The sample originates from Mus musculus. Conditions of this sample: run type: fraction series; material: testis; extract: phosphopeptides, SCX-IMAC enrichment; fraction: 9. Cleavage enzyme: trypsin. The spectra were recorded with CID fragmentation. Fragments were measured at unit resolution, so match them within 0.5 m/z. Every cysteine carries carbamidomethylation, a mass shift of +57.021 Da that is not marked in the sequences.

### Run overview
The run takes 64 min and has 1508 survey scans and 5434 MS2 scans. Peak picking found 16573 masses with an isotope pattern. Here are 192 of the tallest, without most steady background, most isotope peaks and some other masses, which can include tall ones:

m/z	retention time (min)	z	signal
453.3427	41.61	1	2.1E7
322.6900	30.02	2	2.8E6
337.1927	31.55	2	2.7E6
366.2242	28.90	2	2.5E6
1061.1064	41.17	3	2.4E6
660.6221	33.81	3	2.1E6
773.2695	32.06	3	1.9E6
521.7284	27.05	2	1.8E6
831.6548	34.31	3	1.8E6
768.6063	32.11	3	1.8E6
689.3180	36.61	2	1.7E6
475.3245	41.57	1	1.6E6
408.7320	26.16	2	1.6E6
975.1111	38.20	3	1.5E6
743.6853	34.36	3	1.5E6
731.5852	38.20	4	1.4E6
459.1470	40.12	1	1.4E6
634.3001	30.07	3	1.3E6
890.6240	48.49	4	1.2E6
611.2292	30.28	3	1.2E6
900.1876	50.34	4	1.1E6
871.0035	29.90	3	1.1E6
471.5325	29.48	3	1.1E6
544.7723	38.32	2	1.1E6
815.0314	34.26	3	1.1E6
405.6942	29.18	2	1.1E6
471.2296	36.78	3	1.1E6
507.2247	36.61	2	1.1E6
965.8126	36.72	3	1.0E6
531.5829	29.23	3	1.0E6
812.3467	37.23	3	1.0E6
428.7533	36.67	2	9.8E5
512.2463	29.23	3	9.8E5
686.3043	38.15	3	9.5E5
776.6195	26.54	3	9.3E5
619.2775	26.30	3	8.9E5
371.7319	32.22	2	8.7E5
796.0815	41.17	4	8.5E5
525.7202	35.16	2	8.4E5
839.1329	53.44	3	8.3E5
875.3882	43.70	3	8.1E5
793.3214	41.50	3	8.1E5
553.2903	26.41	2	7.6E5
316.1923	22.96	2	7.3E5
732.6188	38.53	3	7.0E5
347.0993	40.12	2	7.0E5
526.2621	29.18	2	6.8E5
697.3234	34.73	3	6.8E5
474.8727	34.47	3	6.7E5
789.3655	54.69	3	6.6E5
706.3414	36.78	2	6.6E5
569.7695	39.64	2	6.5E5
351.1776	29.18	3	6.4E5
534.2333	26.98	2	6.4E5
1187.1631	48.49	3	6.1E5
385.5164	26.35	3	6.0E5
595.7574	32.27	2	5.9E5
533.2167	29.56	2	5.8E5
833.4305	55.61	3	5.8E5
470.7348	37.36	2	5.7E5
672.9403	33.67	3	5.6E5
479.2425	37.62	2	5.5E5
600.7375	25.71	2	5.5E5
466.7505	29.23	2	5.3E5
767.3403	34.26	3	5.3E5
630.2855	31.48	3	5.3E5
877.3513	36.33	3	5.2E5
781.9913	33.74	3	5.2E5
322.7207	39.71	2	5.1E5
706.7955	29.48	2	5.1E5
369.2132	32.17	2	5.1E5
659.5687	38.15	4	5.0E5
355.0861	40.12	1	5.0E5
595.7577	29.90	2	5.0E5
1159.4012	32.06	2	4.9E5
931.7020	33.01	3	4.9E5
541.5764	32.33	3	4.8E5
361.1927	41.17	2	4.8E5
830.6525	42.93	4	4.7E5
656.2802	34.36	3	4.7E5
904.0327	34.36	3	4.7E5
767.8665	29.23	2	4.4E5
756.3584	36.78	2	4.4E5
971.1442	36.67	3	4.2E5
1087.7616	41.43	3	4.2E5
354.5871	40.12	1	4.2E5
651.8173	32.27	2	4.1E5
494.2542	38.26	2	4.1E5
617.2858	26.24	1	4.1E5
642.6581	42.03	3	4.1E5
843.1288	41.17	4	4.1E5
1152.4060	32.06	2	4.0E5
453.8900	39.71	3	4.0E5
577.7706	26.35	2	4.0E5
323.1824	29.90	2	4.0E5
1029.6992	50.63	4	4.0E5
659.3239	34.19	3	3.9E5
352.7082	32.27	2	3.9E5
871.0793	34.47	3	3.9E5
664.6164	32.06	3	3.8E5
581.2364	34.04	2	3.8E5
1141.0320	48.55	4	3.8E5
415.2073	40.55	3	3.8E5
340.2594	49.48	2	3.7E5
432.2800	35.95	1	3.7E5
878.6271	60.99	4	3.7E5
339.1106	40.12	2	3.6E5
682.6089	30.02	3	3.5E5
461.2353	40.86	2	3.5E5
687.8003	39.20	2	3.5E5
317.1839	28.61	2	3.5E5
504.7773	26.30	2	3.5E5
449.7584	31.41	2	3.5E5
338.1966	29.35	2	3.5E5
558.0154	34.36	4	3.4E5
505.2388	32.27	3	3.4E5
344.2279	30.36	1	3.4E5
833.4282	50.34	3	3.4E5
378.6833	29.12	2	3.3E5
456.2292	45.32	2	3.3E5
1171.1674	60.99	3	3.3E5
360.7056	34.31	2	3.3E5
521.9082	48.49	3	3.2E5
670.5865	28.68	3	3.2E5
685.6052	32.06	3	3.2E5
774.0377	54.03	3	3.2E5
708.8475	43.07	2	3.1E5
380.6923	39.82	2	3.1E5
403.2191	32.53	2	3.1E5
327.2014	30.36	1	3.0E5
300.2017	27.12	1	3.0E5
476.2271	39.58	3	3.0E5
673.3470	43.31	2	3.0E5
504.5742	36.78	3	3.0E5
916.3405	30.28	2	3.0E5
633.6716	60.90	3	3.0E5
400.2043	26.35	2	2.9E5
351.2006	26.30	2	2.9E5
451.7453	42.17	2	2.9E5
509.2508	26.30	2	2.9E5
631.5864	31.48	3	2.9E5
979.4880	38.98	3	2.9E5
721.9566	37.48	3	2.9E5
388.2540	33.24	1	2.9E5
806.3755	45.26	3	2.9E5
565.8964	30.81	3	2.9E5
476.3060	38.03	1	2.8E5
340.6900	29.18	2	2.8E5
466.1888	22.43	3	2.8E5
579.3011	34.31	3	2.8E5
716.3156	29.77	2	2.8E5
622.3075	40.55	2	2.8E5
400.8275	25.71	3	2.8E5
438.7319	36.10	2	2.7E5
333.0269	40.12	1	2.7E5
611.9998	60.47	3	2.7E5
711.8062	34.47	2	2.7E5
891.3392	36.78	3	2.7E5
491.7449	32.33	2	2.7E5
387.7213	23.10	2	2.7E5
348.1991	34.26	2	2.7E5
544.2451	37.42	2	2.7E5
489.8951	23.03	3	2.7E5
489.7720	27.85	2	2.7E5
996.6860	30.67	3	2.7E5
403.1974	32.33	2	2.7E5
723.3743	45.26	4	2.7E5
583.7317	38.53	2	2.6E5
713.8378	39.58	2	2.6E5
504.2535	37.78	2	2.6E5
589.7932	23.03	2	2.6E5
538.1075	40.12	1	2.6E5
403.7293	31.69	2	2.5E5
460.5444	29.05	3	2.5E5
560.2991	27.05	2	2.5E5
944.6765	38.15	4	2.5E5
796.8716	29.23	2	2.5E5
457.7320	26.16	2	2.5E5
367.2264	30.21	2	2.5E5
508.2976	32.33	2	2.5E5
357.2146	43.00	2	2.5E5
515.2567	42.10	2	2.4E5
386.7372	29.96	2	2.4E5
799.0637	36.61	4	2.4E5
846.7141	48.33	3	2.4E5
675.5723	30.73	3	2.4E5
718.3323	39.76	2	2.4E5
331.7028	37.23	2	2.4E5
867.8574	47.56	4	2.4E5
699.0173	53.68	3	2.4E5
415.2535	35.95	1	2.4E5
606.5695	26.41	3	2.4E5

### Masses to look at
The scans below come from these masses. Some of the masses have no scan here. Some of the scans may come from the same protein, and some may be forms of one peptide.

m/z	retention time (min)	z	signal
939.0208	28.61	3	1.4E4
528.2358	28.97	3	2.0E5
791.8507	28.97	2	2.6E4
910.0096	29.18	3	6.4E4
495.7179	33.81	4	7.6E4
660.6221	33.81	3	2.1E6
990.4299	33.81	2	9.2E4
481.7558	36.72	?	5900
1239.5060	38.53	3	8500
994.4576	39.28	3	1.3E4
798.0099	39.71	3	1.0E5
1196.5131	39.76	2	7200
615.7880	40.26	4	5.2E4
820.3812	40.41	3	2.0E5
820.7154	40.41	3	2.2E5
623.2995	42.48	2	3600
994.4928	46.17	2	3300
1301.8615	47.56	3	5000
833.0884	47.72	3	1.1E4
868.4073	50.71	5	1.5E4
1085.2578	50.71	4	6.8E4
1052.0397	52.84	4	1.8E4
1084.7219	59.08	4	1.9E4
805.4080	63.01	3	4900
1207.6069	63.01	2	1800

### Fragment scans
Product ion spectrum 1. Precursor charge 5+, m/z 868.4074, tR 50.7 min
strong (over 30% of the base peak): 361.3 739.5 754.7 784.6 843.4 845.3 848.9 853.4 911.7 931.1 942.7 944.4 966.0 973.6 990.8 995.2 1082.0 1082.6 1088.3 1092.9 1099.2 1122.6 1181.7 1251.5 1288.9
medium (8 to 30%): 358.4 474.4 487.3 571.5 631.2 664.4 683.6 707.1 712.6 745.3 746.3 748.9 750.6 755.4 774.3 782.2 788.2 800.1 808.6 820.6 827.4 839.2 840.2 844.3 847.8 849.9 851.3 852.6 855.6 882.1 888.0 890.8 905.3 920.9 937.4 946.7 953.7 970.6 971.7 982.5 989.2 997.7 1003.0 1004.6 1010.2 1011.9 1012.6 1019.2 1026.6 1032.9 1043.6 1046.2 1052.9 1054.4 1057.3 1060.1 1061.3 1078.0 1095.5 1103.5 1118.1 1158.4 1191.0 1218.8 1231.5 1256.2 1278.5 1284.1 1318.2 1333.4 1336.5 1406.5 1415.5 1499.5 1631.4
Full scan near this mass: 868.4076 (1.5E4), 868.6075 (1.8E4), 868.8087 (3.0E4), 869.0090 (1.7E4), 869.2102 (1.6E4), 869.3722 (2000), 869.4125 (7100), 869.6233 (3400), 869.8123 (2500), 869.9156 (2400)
Annotation: 358.4 y6(2+) | 361.3 y3 | 474.4 y4 | 848.9 parent-H3PO4(5+) | 973.6 y8 | 989.2 y17(2+) | 1032.9 b20(2+) | 1082.0 b21(2+) | 1092.9 b11 | 1099.2 b31(3+) | 1181.7 b23(2+) | 1251.5 b35(3+)
Ranked matches:
#1 IALALNKVDGPDVALKDSDQVAQS(+79.97)DGEES(+79.97)PAAEEQLLGER (very likely, 85%)

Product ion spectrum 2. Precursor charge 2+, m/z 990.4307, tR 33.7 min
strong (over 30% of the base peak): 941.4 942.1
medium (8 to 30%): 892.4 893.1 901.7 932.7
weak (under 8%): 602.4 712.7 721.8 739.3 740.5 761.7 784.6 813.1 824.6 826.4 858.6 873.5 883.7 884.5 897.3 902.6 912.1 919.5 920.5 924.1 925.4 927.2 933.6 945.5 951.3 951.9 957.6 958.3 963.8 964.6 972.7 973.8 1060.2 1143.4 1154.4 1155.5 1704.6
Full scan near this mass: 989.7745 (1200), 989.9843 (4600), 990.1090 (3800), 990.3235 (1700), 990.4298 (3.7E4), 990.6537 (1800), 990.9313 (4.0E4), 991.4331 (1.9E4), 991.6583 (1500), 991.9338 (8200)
Annotation: 602.4 y5 | 739.3 y6 | 740.5 y6 M+1 | 761.7 y12(2+) | 824.6 y14-H3PO4(2+) | 873.5 y14(2+) | 920.5 y7 | 941.4 parent-H3PO4(2+) | 1143.4 b10-H3PO4
Ranked matches:
#1 SFGS(+79.97)PNRAYT(+79.97)HQVVTR (very likely, 85%)
#2 SFGS(+79.97)PNRAY(+79.97)THQVVTR (long shot, 5%)

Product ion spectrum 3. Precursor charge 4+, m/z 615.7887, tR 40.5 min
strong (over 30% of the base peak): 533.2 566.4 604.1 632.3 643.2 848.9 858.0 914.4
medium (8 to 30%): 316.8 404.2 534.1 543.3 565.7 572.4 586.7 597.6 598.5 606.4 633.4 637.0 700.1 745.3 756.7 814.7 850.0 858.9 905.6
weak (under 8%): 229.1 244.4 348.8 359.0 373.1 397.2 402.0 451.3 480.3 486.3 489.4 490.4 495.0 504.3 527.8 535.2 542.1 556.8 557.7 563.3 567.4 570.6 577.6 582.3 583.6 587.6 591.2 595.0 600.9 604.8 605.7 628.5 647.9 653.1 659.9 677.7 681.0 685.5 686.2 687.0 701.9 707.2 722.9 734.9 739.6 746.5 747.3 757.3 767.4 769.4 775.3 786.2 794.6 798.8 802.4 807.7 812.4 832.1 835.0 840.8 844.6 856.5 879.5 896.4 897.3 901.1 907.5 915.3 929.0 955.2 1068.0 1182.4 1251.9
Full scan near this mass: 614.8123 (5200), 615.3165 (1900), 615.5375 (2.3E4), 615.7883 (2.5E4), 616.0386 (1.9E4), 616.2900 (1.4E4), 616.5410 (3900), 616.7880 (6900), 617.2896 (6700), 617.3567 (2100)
Annotation: 316.8 y5(2+) | 404.2 y3 | 533.2 y4 | 534.1 y4 M+1 | 543.3 b15(3+) | 566.4 b6-H3PO4 or b16-H2O(3+) | 572.4 b10(2+) or b16(3+) | 632.3 y5 | 633.4 y5 M+1 | 643.2 b12(2+) or b18(3+) | 700.1 b13(2+) | 745.3 y6 | 746.5 y6 M+1 | 756.7 b14(2+) | 814.7 b15(2+) | 848.9 b16-H2O(2+) | 858.0 b16(2+) | 905.6 b17-H2O(2+) | 914.4 b17(2+)
Ranked matches:
#1 VKATS(+79.97)PKS(+79.97)PSAALNDSLVECPK isolated at M+1 (toss-up, 60%)
#2 VKATS(+79.97)PKSPS(+79.97)AALNDSLVECPK isolated at M+1 (long shot, 15%)
#3 VKAT(+79.97)SPKS(+79.97)PSAALNDSLVECPK isolated at M+1 (long shot, 10%)
#4 VKATSPKS(+79.97)PS(+79.97)AALNDSLVECPK isolated at M+1 (long shot, 5%)

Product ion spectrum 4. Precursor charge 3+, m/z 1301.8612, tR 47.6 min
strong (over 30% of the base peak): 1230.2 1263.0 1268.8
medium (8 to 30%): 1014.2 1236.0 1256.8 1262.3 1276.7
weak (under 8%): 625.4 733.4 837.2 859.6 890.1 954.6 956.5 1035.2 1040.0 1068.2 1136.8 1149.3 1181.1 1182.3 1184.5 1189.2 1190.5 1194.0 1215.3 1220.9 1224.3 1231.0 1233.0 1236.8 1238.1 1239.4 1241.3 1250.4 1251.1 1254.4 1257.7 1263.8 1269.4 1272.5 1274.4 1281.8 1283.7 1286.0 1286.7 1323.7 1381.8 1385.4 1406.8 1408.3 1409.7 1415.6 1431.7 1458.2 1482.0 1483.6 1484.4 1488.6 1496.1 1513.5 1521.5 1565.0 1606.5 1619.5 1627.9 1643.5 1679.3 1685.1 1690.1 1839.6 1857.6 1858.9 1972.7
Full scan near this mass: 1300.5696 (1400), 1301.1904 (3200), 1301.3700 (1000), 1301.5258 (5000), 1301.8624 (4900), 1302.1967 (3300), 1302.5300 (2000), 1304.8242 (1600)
Annotation: 625.4 y10(2+) | 956.5 y16(2+) | 1014.2 y17(2+) | 1136.8 y9 | 1220.9 b22-H3PO4(2+) | 1256.8 b11 | 1257.7 b11 M+1 | 1268.8 parent-H3PO4(3+) | 1323.7 y22(2+) | 1385.4 b25-H3PO4(2+) | 1409.7 b13-NH3 | 1513.5 y25(2+) | 1606.5 y27(2+)
Ranked matches:
#1 EQTGQM(+15.99)ADHLEGLS(+79.97)S(+79.97)DDEETSTDITNFNLEKDR isolated at M+2 (toss-up, 40%)
#2 EQTGQM(+15.99)ADHLEGLSS(+79.97)DDEETS(+79.97)TDITNFNLEKDR isolated at M+2 (long shot, 10%)
#3 EQT(+79.97)GQM(+15.99)ADHLEGLS(+79.97)SDDEETSTDITNFNLEKDR isolated at M+2 (long shot, 10%)
#4 EQTGQM(+15.99)ADHLEGLS(+79.97)SDDEETS(+79.97)TDITNFNLEKDR isolated at M+2 (long shot, 10%)

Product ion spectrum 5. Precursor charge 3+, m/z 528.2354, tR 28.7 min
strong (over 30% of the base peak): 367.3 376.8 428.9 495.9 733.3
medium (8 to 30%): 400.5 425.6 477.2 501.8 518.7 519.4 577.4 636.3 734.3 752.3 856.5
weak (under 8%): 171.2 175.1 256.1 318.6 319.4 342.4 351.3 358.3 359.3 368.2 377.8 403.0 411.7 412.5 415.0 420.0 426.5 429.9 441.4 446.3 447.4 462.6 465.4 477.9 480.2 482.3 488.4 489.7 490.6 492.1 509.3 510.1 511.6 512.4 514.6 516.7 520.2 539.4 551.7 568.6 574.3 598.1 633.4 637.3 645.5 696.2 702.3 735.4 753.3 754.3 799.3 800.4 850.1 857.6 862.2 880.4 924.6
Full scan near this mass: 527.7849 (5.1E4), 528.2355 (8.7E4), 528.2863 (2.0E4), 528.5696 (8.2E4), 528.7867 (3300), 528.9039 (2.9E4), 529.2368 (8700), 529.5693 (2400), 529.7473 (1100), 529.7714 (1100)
Annotation: 256.1 b2-H2O | 318.6 y6(2+) | 367.3 y7(2+) | 376.8 b6-H3PO4(2+) | 425.6 b6(2+) or b7-H3PO4(2+) | 482.3 y4 | 495.9 parent-H3PO4(3+) | 539.4 y5 | 577.4 y10(2+) | 636.3 y6 | 637.3 y6 M+1 | 733.3 y7 | 734.3 y7 M+1 | 752.3 b6-H3PO4 | 753.3 b6-H3PO4 M+1
Ranked matches:
#1 (+42.01)-ACRPRS(+79.97)PPGYGSR (near certain, 99%)

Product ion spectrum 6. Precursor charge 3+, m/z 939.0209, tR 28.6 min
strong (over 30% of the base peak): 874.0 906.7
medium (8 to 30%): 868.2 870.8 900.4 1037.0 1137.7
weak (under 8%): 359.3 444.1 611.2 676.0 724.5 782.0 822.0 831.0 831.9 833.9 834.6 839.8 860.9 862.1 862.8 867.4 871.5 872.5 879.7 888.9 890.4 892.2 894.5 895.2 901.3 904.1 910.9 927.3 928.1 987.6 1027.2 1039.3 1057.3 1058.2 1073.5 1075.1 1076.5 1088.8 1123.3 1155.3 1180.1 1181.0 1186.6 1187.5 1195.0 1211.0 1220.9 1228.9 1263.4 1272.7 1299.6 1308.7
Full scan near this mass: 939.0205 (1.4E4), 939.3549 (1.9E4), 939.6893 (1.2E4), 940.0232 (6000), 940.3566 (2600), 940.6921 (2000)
Annotation: 359.3 y3 | 822.0 y15-H3PO4(2+) | 868.2 b17-H3PO4(2+) | 870.8 y15(2+) | 879.7 y16-H3PO4(2+) | 906.7 parent-H3PO4(3+) | 987.6 y18-H3PO4(2+) | 1137.7 y21-H3PO4(2+) | 1180.1 b22-H3PO4(2+) | 1186.6 y21(2+) | 1195.0 y22-H3PO4(2+) | 1228.9 b22(2+)
Ranked matches:
#1 AQEDGQDSEDGPRGGS(+79.97)S(+79.97)EELHDSPR (likely, 65%)
#2 AQEDGQDS(+79.97)EDGPRGGSS(+79.97)EELHDSPR (long shot, 20%)
#3 AQEDGQDS(+79.97)EDGPRGGS(+79.97)SEELHDSPR (long shot, 10%)

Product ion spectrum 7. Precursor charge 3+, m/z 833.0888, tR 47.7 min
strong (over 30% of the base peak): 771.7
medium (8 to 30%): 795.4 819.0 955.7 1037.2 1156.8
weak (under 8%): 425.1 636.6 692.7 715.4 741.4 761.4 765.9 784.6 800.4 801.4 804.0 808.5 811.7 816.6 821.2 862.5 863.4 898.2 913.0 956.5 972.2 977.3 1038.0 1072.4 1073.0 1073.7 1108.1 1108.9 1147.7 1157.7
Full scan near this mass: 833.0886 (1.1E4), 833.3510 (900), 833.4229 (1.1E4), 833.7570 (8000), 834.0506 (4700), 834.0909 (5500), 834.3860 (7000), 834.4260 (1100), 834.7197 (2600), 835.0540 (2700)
Annotation: 715.4 y19(3+) | 771.7 y21(3+) | 795.4 y22(3+) | 819.0 y14(2+) | 862.5 y15(2+) | 898.2 y16(2+) | 955.7 y17(2+) | 1037.2 y18(2+) | 1073.0 y19(2+) | 1108.1 y20(2+) | 1156.8 y21(2+)
Ranked matches:
#1 (+43.01)-AAPAAYDASDTHLQILGKPVMER (likely, 80%)

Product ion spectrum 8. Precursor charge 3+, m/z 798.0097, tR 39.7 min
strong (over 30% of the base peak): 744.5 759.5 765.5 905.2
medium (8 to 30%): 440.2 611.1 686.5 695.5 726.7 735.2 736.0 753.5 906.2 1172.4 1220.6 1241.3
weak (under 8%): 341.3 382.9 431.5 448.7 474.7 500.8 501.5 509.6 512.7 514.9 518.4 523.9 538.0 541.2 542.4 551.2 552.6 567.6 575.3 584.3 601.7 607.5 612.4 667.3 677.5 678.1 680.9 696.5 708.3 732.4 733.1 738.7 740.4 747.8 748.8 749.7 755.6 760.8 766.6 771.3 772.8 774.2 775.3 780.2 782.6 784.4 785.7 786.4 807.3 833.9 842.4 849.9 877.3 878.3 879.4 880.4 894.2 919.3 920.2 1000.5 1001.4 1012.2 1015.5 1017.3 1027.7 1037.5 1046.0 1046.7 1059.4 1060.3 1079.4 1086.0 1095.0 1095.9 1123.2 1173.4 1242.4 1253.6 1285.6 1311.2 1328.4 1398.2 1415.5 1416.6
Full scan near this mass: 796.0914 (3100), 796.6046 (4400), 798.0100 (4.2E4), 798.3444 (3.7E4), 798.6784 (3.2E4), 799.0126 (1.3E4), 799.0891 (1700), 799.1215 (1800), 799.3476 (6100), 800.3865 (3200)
Annotation: 341.3 y3 | 440.2 y9(2+) | 474.7 y10-H3PO4(2+) | 518.4 y11-H3PO4(2+) | 551.2 y5 | 611.1 b6-H3PO4 or y12(2+) | 695.5 y7 or y15-H3PO4(2+) | 735.2 y15-H2O(2+) | 744.5 y15(2+) | 765.5 parent-H3PO4(3+) | 807.3 b8-H3PO4 | 842.4 y17(2+) | 879.4 y9 | 880.4 y9 M+1 | 905.2 b8 | 906.2 b8 M+1 | 1095.0 b21(2+) | 1172.4 b11 | 1173.4 b11 M+1 | 1220.6 y12 | 1328.4 b13-H2O | 1415.5 b14-H3PO4 | 1416.6 b14-H3PO4 M+1
Ranked matches:
#1 (-17.03)-QGGRCS(+79.97)PVPGLSSS(+79.97)PSGSPLHGK (very likely, 90%)

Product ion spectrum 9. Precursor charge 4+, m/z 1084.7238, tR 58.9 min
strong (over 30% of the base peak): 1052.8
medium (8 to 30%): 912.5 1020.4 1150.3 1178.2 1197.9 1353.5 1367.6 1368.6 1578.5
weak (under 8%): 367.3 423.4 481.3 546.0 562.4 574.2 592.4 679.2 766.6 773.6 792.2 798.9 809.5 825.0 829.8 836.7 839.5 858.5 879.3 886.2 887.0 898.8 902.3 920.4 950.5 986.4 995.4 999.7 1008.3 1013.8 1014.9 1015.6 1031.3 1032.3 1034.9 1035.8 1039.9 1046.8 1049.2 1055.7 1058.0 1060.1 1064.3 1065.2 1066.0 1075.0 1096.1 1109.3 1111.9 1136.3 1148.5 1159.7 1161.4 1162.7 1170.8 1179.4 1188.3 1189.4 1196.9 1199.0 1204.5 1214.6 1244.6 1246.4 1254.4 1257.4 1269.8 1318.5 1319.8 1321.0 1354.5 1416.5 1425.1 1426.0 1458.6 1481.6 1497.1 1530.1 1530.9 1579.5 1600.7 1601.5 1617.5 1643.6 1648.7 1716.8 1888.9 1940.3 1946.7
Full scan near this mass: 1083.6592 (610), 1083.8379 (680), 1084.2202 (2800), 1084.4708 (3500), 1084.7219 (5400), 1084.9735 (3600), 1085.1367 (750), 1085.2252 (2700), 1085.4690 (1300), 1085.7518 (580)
Annotation: 574.2 y11(2+) | 798.9 y22(3+) | 886.2 b8 | 1008.3 y19-H3PO4(2+) | 1020.4 y28(3+) | 1031.3 b9-H2O | 1032.3 b9-NH3 | 1052.8 y29(3+) | 1150.3 a10 or y31(3+) | 1161.4 b10-NH3 | 1178.2 b10 | 1197.9 y22(2+) | 1318.5 y25-H3PO4(2+) | 1353.5 y37(3+) | 1367.6 y25(2+) | 1425.1 y26(2+) | 1578.5 y29(2+) | 1600.7 b14 | 1601.5 b14 M+1
Ranked matches:
#1 YLPLNTALYEPPLDPELPALDS(+79.97)DGDS(+79.97)DDGEDGGGDEKRK isolated at M+2 (near certain, 98%)

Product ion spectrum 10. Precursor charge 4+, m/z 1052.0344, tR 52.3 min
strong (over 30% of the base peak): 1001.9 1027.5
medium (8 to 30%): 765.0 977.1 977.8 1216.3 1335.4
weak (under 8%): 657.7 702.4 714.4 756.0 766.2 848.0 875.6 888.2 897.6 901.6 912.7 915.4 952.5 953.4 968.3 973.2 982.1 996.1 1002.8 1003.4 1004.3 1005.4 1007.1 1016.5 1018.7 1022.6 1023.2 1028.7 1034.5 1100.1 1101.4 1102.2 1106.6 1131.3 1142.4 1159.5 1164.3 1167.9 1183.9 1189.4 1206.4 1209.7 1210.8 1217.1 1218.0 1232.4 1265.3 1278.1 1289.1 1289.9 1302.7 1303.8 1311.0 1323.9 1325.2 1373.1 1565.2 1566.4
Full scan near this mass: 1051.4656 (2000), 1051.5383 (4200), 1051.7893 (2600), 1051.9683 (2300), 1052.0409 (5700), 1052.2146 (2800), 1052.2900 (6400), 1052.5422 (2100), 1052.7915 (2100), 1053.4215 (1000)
Annotation: 765.0 y13(2+) | 848.0 y15-H3PO4(2+) | 1001.9 b19(2+) | 1027.5 parent-H3PO4(4+) | 1101.4 y19(2+) | 1206.4 b23(2+) | 1216.3 y33(3+) | 1289.1 b25-H3PO4(2+) | 1335.4 y36(3+)
Ranked matches:
#1 TVPLFPHPSVPSLSPTESKPALQPS(+79.97)PPTS(+79.97)PVRTPLEVR isolated at M+2 (long shot, 20%)
#2 TVPLFPHPSVPSLSPTESKPALQ(+0.98)PS(+79.97)PPT(+79.97)SPVRTPLEVR isolated at M+1 (long shot, 10%)
#3 TVPLFPHPSVPSLS(+79.97)PTESKPALQPSPPTS(+79.97)PVRTPLEVR isolated at M+2 (long shot, 5%)

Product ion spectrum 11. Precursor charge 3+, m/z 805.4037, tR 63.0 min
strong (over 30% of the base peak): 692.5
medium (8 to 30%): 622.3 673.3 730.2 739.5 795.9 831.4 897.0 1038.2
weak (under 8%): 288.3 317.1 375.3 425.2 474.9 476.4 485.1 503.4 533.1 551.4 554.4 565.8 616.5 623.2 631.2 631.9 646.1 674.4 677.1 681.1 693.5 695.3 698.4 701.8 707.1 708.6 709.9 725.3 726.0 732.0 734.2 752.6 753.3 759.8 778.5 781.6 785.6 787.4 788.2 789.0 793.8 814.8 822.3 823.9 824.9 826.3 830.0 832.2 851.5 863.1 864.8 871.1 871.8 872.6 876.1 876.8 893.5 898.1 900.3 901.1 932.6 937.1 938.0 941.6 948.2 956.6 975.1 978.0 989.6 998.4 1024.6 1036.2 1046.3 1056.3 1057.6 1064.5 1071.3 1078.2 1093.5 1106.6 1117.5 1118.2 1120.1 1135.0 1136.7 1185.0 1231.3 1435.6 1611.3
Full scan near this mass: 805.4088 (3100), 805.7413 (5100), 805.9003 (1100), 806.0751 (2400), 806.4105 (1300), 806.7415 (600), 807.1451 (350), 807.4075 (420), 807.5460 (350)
Annotation: 503.4 y4 | 616.5 y5 | 673.3 y6 | 674.4 y6 M+1 | 692.5 y19(3+) | 730.2 y20(3+) | 739.5 y13(2+) | 753.3 b7 | 795.9 y14(2+) | 814.8 b15(2+) | 831.4 y15(2+) | 897.0 y16(2+) | 932.6 y17(2+) | 956.6 b18(2+) | 989.6 y18(2+) | 1024.6 b10 | 1038.2 y19(2+)
Ranked matches:
#1 (-17.03)-QDLPNAMAISEMTDKLGLQSLR (near certain, 99%)

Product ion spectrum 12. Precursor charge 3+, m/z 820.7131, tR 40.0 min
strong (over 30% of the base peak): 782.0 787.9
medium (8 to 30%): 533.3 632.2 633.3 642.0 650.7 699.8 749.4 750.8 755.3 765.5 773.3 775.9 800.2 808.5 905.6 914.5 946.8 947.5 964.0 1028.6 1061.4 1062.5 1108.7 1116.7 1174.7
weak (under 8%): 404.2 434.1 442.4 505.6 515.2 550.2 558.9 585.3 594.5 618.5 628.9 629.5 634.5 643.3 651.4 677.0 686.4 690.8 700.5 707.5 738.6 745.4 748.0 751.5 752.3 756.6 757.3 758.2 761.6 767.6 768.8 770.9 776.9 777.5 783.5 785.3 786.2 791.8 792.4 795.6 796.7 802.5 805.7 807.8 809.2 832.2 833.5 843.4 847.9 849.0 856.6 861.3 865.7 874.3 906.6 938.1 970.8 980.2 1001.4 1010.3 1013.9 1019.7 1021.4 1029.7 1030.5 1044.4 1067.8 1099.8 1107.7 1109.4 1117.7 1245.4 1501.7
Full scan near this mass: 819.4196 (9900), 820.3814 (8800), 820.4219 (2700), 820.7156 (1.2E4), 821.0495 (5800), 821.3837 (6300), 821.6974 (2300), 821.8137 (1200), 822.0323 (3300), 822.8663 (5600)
Annotation: 404.2 y3 | 533.3 y4 | 558.9 b11-H3PO4(2+) | 594.5 b12-H3PO4(2+) | 632.2 y5 | 633.3 y5 M+1 | 650.7 b13-H3PO4(2+) or y12-NH3(2+) | 699.8 b13(2+) | 745.4 y6 | 750.8 y14(2+) | 765.5 b15-H3PO4(2+) | 787.9 parent-H3PO4(3+) | 792.4 b7 | 809.2 b16-H3PO4(2+) | 865.7 b17-H3PO4(2+) | 905.6 b17-H2O(2+) | 914.5 b17(2+) | 946.8 y17(2+) | 947.5 y8 | 964.0 b18(2+) | 1028.6 b19(2+) | 1061.4 y9 | 1062.5 y9 M+1 | 1108.7 b20(2+) | 1116.7 y20(2+) | 1174.7 y10
Ranked matches:
#1 VKATS(+79.97)PKS(+79.97)PSAALNDSLVECPK isolated at M+1 (very likely, 90%)

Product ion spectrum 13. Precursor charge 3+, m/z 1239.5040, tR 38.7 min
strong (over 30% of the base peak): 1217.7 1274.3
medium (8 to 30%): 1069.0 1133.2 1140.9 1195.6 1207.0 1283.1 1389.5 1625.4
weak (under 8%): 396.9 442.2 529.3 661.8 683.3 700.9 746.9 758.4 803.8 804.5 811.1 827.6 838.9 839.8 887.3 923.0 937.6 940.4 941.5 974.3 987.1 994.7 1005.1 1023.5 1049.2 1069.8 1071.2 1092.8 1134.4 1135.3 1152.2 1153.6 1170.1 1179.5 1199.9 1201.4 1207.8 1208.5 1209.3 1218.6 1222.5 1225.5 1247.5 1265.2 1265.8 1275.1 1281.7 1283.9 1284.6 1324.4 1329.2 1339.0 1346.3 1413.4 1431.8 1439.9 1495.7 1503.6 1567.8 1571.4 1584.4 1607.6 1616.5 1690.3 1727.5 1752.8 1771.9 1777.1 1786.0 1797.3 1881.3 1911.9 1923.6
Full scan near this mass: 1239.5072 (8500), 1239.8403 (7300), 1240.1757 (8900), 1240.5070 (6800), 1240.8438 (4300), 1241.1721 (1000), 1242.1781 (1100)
Annotation: 803.8 y13(2+) | 838.9 b16-H2O(2+) | 940.4 b9 | 1023.5 b10-H2O | 1069.0 y18(2+) | 1133.2 y19(2+) | 1140.9 y30(3+) | 1179.5 y10-H2O | 1207.0 parent-H3PO4(3+) | 1217.7 y21(2+) | 1274.3 y22(2+) | 1389.5 y24(2+) | 1439.9 y25(2+) | 1503.6 y26(2+) | 1567.8 y27(2+) | 1625.4 y28(2+) | 1786.0 b32(2+)
Ranked matches:
#1 (-17.03)-QADVADQQTTELPAENGETENQS(+79.97)PAS(+79.97)EEEKEAK (likely, 80%)
#2 (-17.03)-QADVADQQTTELPAENGET(+79.97)ENQS(+79.97)PASEEEKEAK (long shot, 5%)

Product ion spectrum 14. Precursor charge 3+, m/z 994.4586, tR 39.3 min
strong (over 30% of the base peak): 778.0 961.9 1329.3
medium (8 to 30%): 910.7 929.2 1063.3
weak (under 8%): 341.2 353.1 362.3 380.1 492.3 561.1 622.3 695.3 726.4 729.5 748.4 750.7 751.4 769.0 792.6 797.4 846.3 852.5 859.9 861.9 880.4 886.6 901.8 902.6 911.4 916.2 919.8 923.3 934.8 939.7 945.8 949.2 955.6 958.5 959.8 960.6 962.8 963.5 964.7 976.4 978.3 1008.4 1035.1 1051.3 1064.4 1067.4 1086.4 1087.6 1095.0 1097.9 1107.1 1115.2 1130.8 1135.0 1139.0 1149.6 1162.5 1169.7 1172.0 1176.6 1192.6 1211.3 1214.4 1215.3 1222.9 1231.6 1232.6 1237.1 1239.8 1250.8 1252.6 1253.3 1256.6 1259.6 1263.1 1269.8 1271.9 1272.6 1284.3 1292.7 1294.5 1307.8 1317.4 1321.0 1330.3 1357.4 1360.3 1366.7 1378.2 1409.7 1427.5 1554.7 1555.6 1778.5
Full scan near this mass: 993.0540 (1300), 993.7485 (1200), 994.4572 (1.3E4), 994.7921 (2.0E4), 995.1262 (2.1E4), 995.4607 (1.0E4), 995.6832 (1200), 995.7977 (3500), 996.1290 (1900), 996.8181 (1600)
Annotation: 380.1 b3 | 695.3 y6 | 729.5 y14(2+) | 751.4 b6 | 778.0 y15(2+) | 846.3 b15-H3PO4(2+) | 880.4 b7 | 910.7 b16-H3PO4(2+) | 961.9 parent-H3PO4(3+) | 1063.3 y10 | 1064.4 y10 M+1 | 1095.0 b20-H3PO4(2+) | 1237.1 y22(2+) | 1256.6 b22(2+) | 1329.3 b11-H3PO4 | 1330.3 b11-H3PO4 M+1 | 1427.5 b11 | 1554.7 y15 | 1555.6 y15 M+1
Ranked matches:
#1 HLEELEEKS(+79.97)AT(+79.97)PPPAEPASLPQEPPK (near certain, 99%)

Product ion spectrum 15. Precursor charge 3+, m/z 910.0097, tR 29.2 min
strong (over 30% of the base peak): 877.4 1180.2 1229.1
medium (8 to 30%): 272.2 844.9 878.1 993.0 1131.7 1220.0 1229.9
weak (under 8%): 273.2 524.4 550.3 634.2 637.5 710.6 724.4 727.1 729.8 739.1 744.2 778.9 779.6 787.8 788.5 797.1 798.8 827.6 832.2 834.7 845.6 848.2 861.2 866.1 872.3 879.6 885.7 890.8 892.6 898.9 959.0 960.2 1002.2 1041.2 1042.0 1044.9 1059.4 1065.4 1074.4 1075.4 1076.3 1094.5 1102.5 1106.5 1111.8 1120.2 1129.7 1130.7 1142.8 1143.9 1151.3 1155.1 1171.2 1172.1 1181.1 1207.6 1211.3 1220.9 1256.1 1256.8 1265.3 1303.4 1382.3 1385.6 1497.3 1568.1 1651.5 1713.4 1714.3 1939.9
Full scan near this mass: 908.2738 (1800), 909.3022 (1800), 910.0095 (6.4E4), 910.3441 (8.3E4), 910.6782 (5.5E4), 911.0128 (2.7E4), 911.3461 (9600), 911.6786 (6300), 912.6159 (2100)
Annotation: 272.2 y2 | 744.2 b7 | 844.9 y15(2+) | 877.4 parent-H3PO4(3+) | 993.0 y17(2+) | 1065.4 y19-H3PO4(2+) | 1142.8 y20(2+) | 1180.2 b22-H3PO4(2+) | 1211.3 b12-H3PO4 | 1220.0 b22-H2O(2+) | 1229.1 b22(2+) | 1256.1 y22-H2O(2+)
Ranked matches:
#1 AQEDGQDS(+79.97)EDGPRGGSS(+79.97)EELHDPR (toss-up, 40%)
#2 AQEDGQDS(+79.97)EDGPRGGS(+79.97)SEELHDPR (long shot, 30%)
#3 AQEDGQDSEDGPRGGS(+79.97)S(+79.97)EELHDPR (long shot, 25%)

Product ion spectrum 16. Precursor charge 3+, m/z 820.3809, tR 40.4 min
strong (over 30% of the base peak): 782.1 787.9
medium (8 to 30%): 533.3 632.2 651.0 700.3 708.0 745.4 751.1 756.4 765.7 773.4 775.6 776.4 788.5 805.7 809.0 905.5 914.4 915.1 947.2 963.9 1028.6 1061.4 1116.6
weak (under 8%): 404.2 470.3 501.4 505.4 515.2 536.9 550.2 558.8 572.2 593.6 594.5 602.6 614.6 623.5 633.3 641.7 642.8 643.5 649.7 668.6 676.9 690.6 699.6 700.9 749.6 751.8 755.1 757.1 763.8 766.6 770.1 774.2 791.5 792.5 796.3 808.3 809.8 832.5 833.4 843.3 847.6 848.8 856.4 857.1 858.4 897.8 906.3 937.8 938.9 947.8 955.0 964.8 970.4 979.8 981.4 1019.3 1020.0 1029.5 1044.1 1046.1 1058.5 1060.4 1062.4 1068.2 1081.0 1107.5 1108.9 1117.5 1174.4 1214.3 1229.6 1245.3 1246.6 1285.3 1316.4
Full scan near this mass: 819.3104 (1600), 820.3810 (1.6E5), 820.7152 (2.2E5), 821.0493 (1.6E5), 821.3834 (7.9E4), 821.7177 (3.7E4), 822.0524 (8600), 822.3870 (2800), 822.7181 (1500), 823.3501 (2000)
Annotation: 515.2 y4-H2O | 533.3 y4 | 550.2 b5-NH3 | 558.8 b11-H3PO4(2+) | 632.2 y5 | 633.3 y5 M+1 | 651.0 b13-H3PO4(2+) | 700.3 b13(2+) | 708.0 b14-H3PO4(2+) | 745.4 y6 | 751.1 y14(2+) | 765.7 b15-H3PO4(2+) or b21-H2O(3+) | 787.9 parent-H3PO4(3+) | 809.0 b16-H3PO4(2+) | 905.5 b17-H2O(2+) | 914.4 b17(2+) | 915.1 b18-H3PO4(2+) | 947.2 y17(2+) | 963.9 b18(2+) | 981.4 y18-H3PO4(2+) | 1028.6 b19(2+) | 1061.4 y9 | 1062.4 y9 M+1 | 1116.6 y20(2+)
Ranked matches:
#1 VKATS(+79.97)PKS(+79.97)PSAALNDSLVECPK (likely, 80%)

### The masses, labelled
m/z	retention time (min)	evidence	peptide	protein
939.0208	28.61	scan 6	AQEDGQDSEDGPRGGS(+79.97)S(+79.97)EELHDSPR (site uncertain)	Hdgfl2
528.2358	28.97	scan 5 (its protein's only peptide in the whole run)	(+42.01)-ACRPRS(+79.97)PPGYGSR	Slbp (rests on one peptide)
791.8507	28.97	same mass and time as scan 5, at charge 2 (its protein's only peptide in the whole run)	(+42.01)-ACRPRS(+79.97)PPGYGSR	Slbp (rests on one peptide)
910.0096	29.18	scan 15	AQEDGQDS(+79.97)EDGPRGGSS(+79.97)EELHDPR (site uncertain)	a variant or close relative of Hdgfl2
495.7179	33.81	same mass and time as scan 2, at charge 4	SFGS(+79.97)PNRAYT(+79.97)HQVVTR (site uncertain)	Cdk7
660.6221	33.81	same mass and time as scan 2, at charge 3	SFGS(+79.97)PNRAYT(+79.97)HQVVTR (site uncertain)	Cdk7
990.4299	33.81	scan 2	SFGS(+79.97)PNRAYT(+79.97)HQVVTR (site uncertain)	Cdk7
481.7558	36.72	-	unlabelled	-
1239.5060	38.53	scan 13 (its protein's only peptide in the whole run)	(-17.03)-QADVADQQTTELPAENGETENQS(+79.97)PAS(+79.97)EEEKEAK (site uncertain)	Hmgn1 (rests on one peptide)
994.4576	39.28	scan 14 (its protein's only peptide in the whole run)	HLEELEEKS(+79.97)AT(+79.97)PPPAEPASLPQEPPK	G3bp2 (rests on one peptide)
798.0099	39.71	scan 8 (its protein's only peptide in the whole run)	(-17.03)-QGGRCS(+79.97)PVPGLSSS(+79.97)PSGSPLHGK	Bcas3 (rests on one peptide)
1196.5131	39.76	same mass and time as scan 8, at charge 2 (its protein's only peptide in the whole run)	(-17.03)-QGGRCS(+79.97)PVPGLSSS(+79.97)PSGSPLHGK	Bcas3 (rests on one peptide)
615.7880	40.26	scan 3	VKATS(+79.97)PKS(+79.97)PSAALNDSLVECPK isolated at M+1 (site uncertain)	Cep55
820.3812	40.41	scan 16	VKATS(+79.97)PKS(+79.97)PSAALNDSLVECPK (uncertain)	Cep55, if the peptide is right
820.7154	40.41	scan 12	VKATS(+79.97)PKS(+79.97)PSAALNDSLVECPK isolated at M+1	Cep55
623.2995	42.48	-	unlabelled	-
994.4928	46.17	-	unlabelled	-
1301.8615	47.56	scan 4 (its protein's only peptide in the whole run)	EQTGQM(+15.99)ADHLEGLS(+79.97)S(+79.97)DDEETSTDITNFNLEKDR isolated at M+2 (only a guess)	Paxbp1, if the peptide is right (rests on one peptide)
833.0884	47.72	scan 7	(+43.01)-AAPAAYDASDTHLQILGKPVMER (uncertain)	Gamt, if the peptide is right
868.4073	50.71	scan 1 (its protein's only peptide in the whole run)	IALALNKVDGPDVALKDSDQVAQS(+79.97)DGEES(+79.97)PAAEEQLLGER	Sec31a (rests on one peptide)
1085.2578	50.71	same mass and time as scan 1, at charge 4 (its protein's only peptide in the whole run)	IALALNKVDGPDVALKDSDQVAQS(+79.97)DGEES(+79.97)PAAEEQLLGER	Sec31a (rests on one peptide)
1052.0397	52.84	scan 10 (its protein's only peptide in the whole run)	TVPLFPHPSVPSLSPTESKPALQPS(+79.97)PPTS(+79.97)PVRTPLEVR isolated at M+2 (only a guess)	Plekha7, if the peptide is right (rests on one peptide)
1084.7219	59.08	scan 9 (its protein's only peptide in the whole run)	YLPLNTALYEPPLDPELPALDS(+79.97)DGDS(+79.97)DDGEDGGGDEKRK isolated at M+2	Phf10 (rests on one peptide)
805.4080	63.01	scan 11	(-17.03)-QDLPNAMAISEMTDKLGLQSLR	Arf4
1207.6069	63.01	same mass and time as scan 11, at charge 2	(-17.03)-QDLPNAMAISEMTDKLGLQSLR	Arf4

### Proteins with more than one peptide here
- Scans 6 and 15: 2 peptides of Hepatoma-derived growth factor-related protein 2 (Hdgfl2, Q3UMU9) or of its close relatives.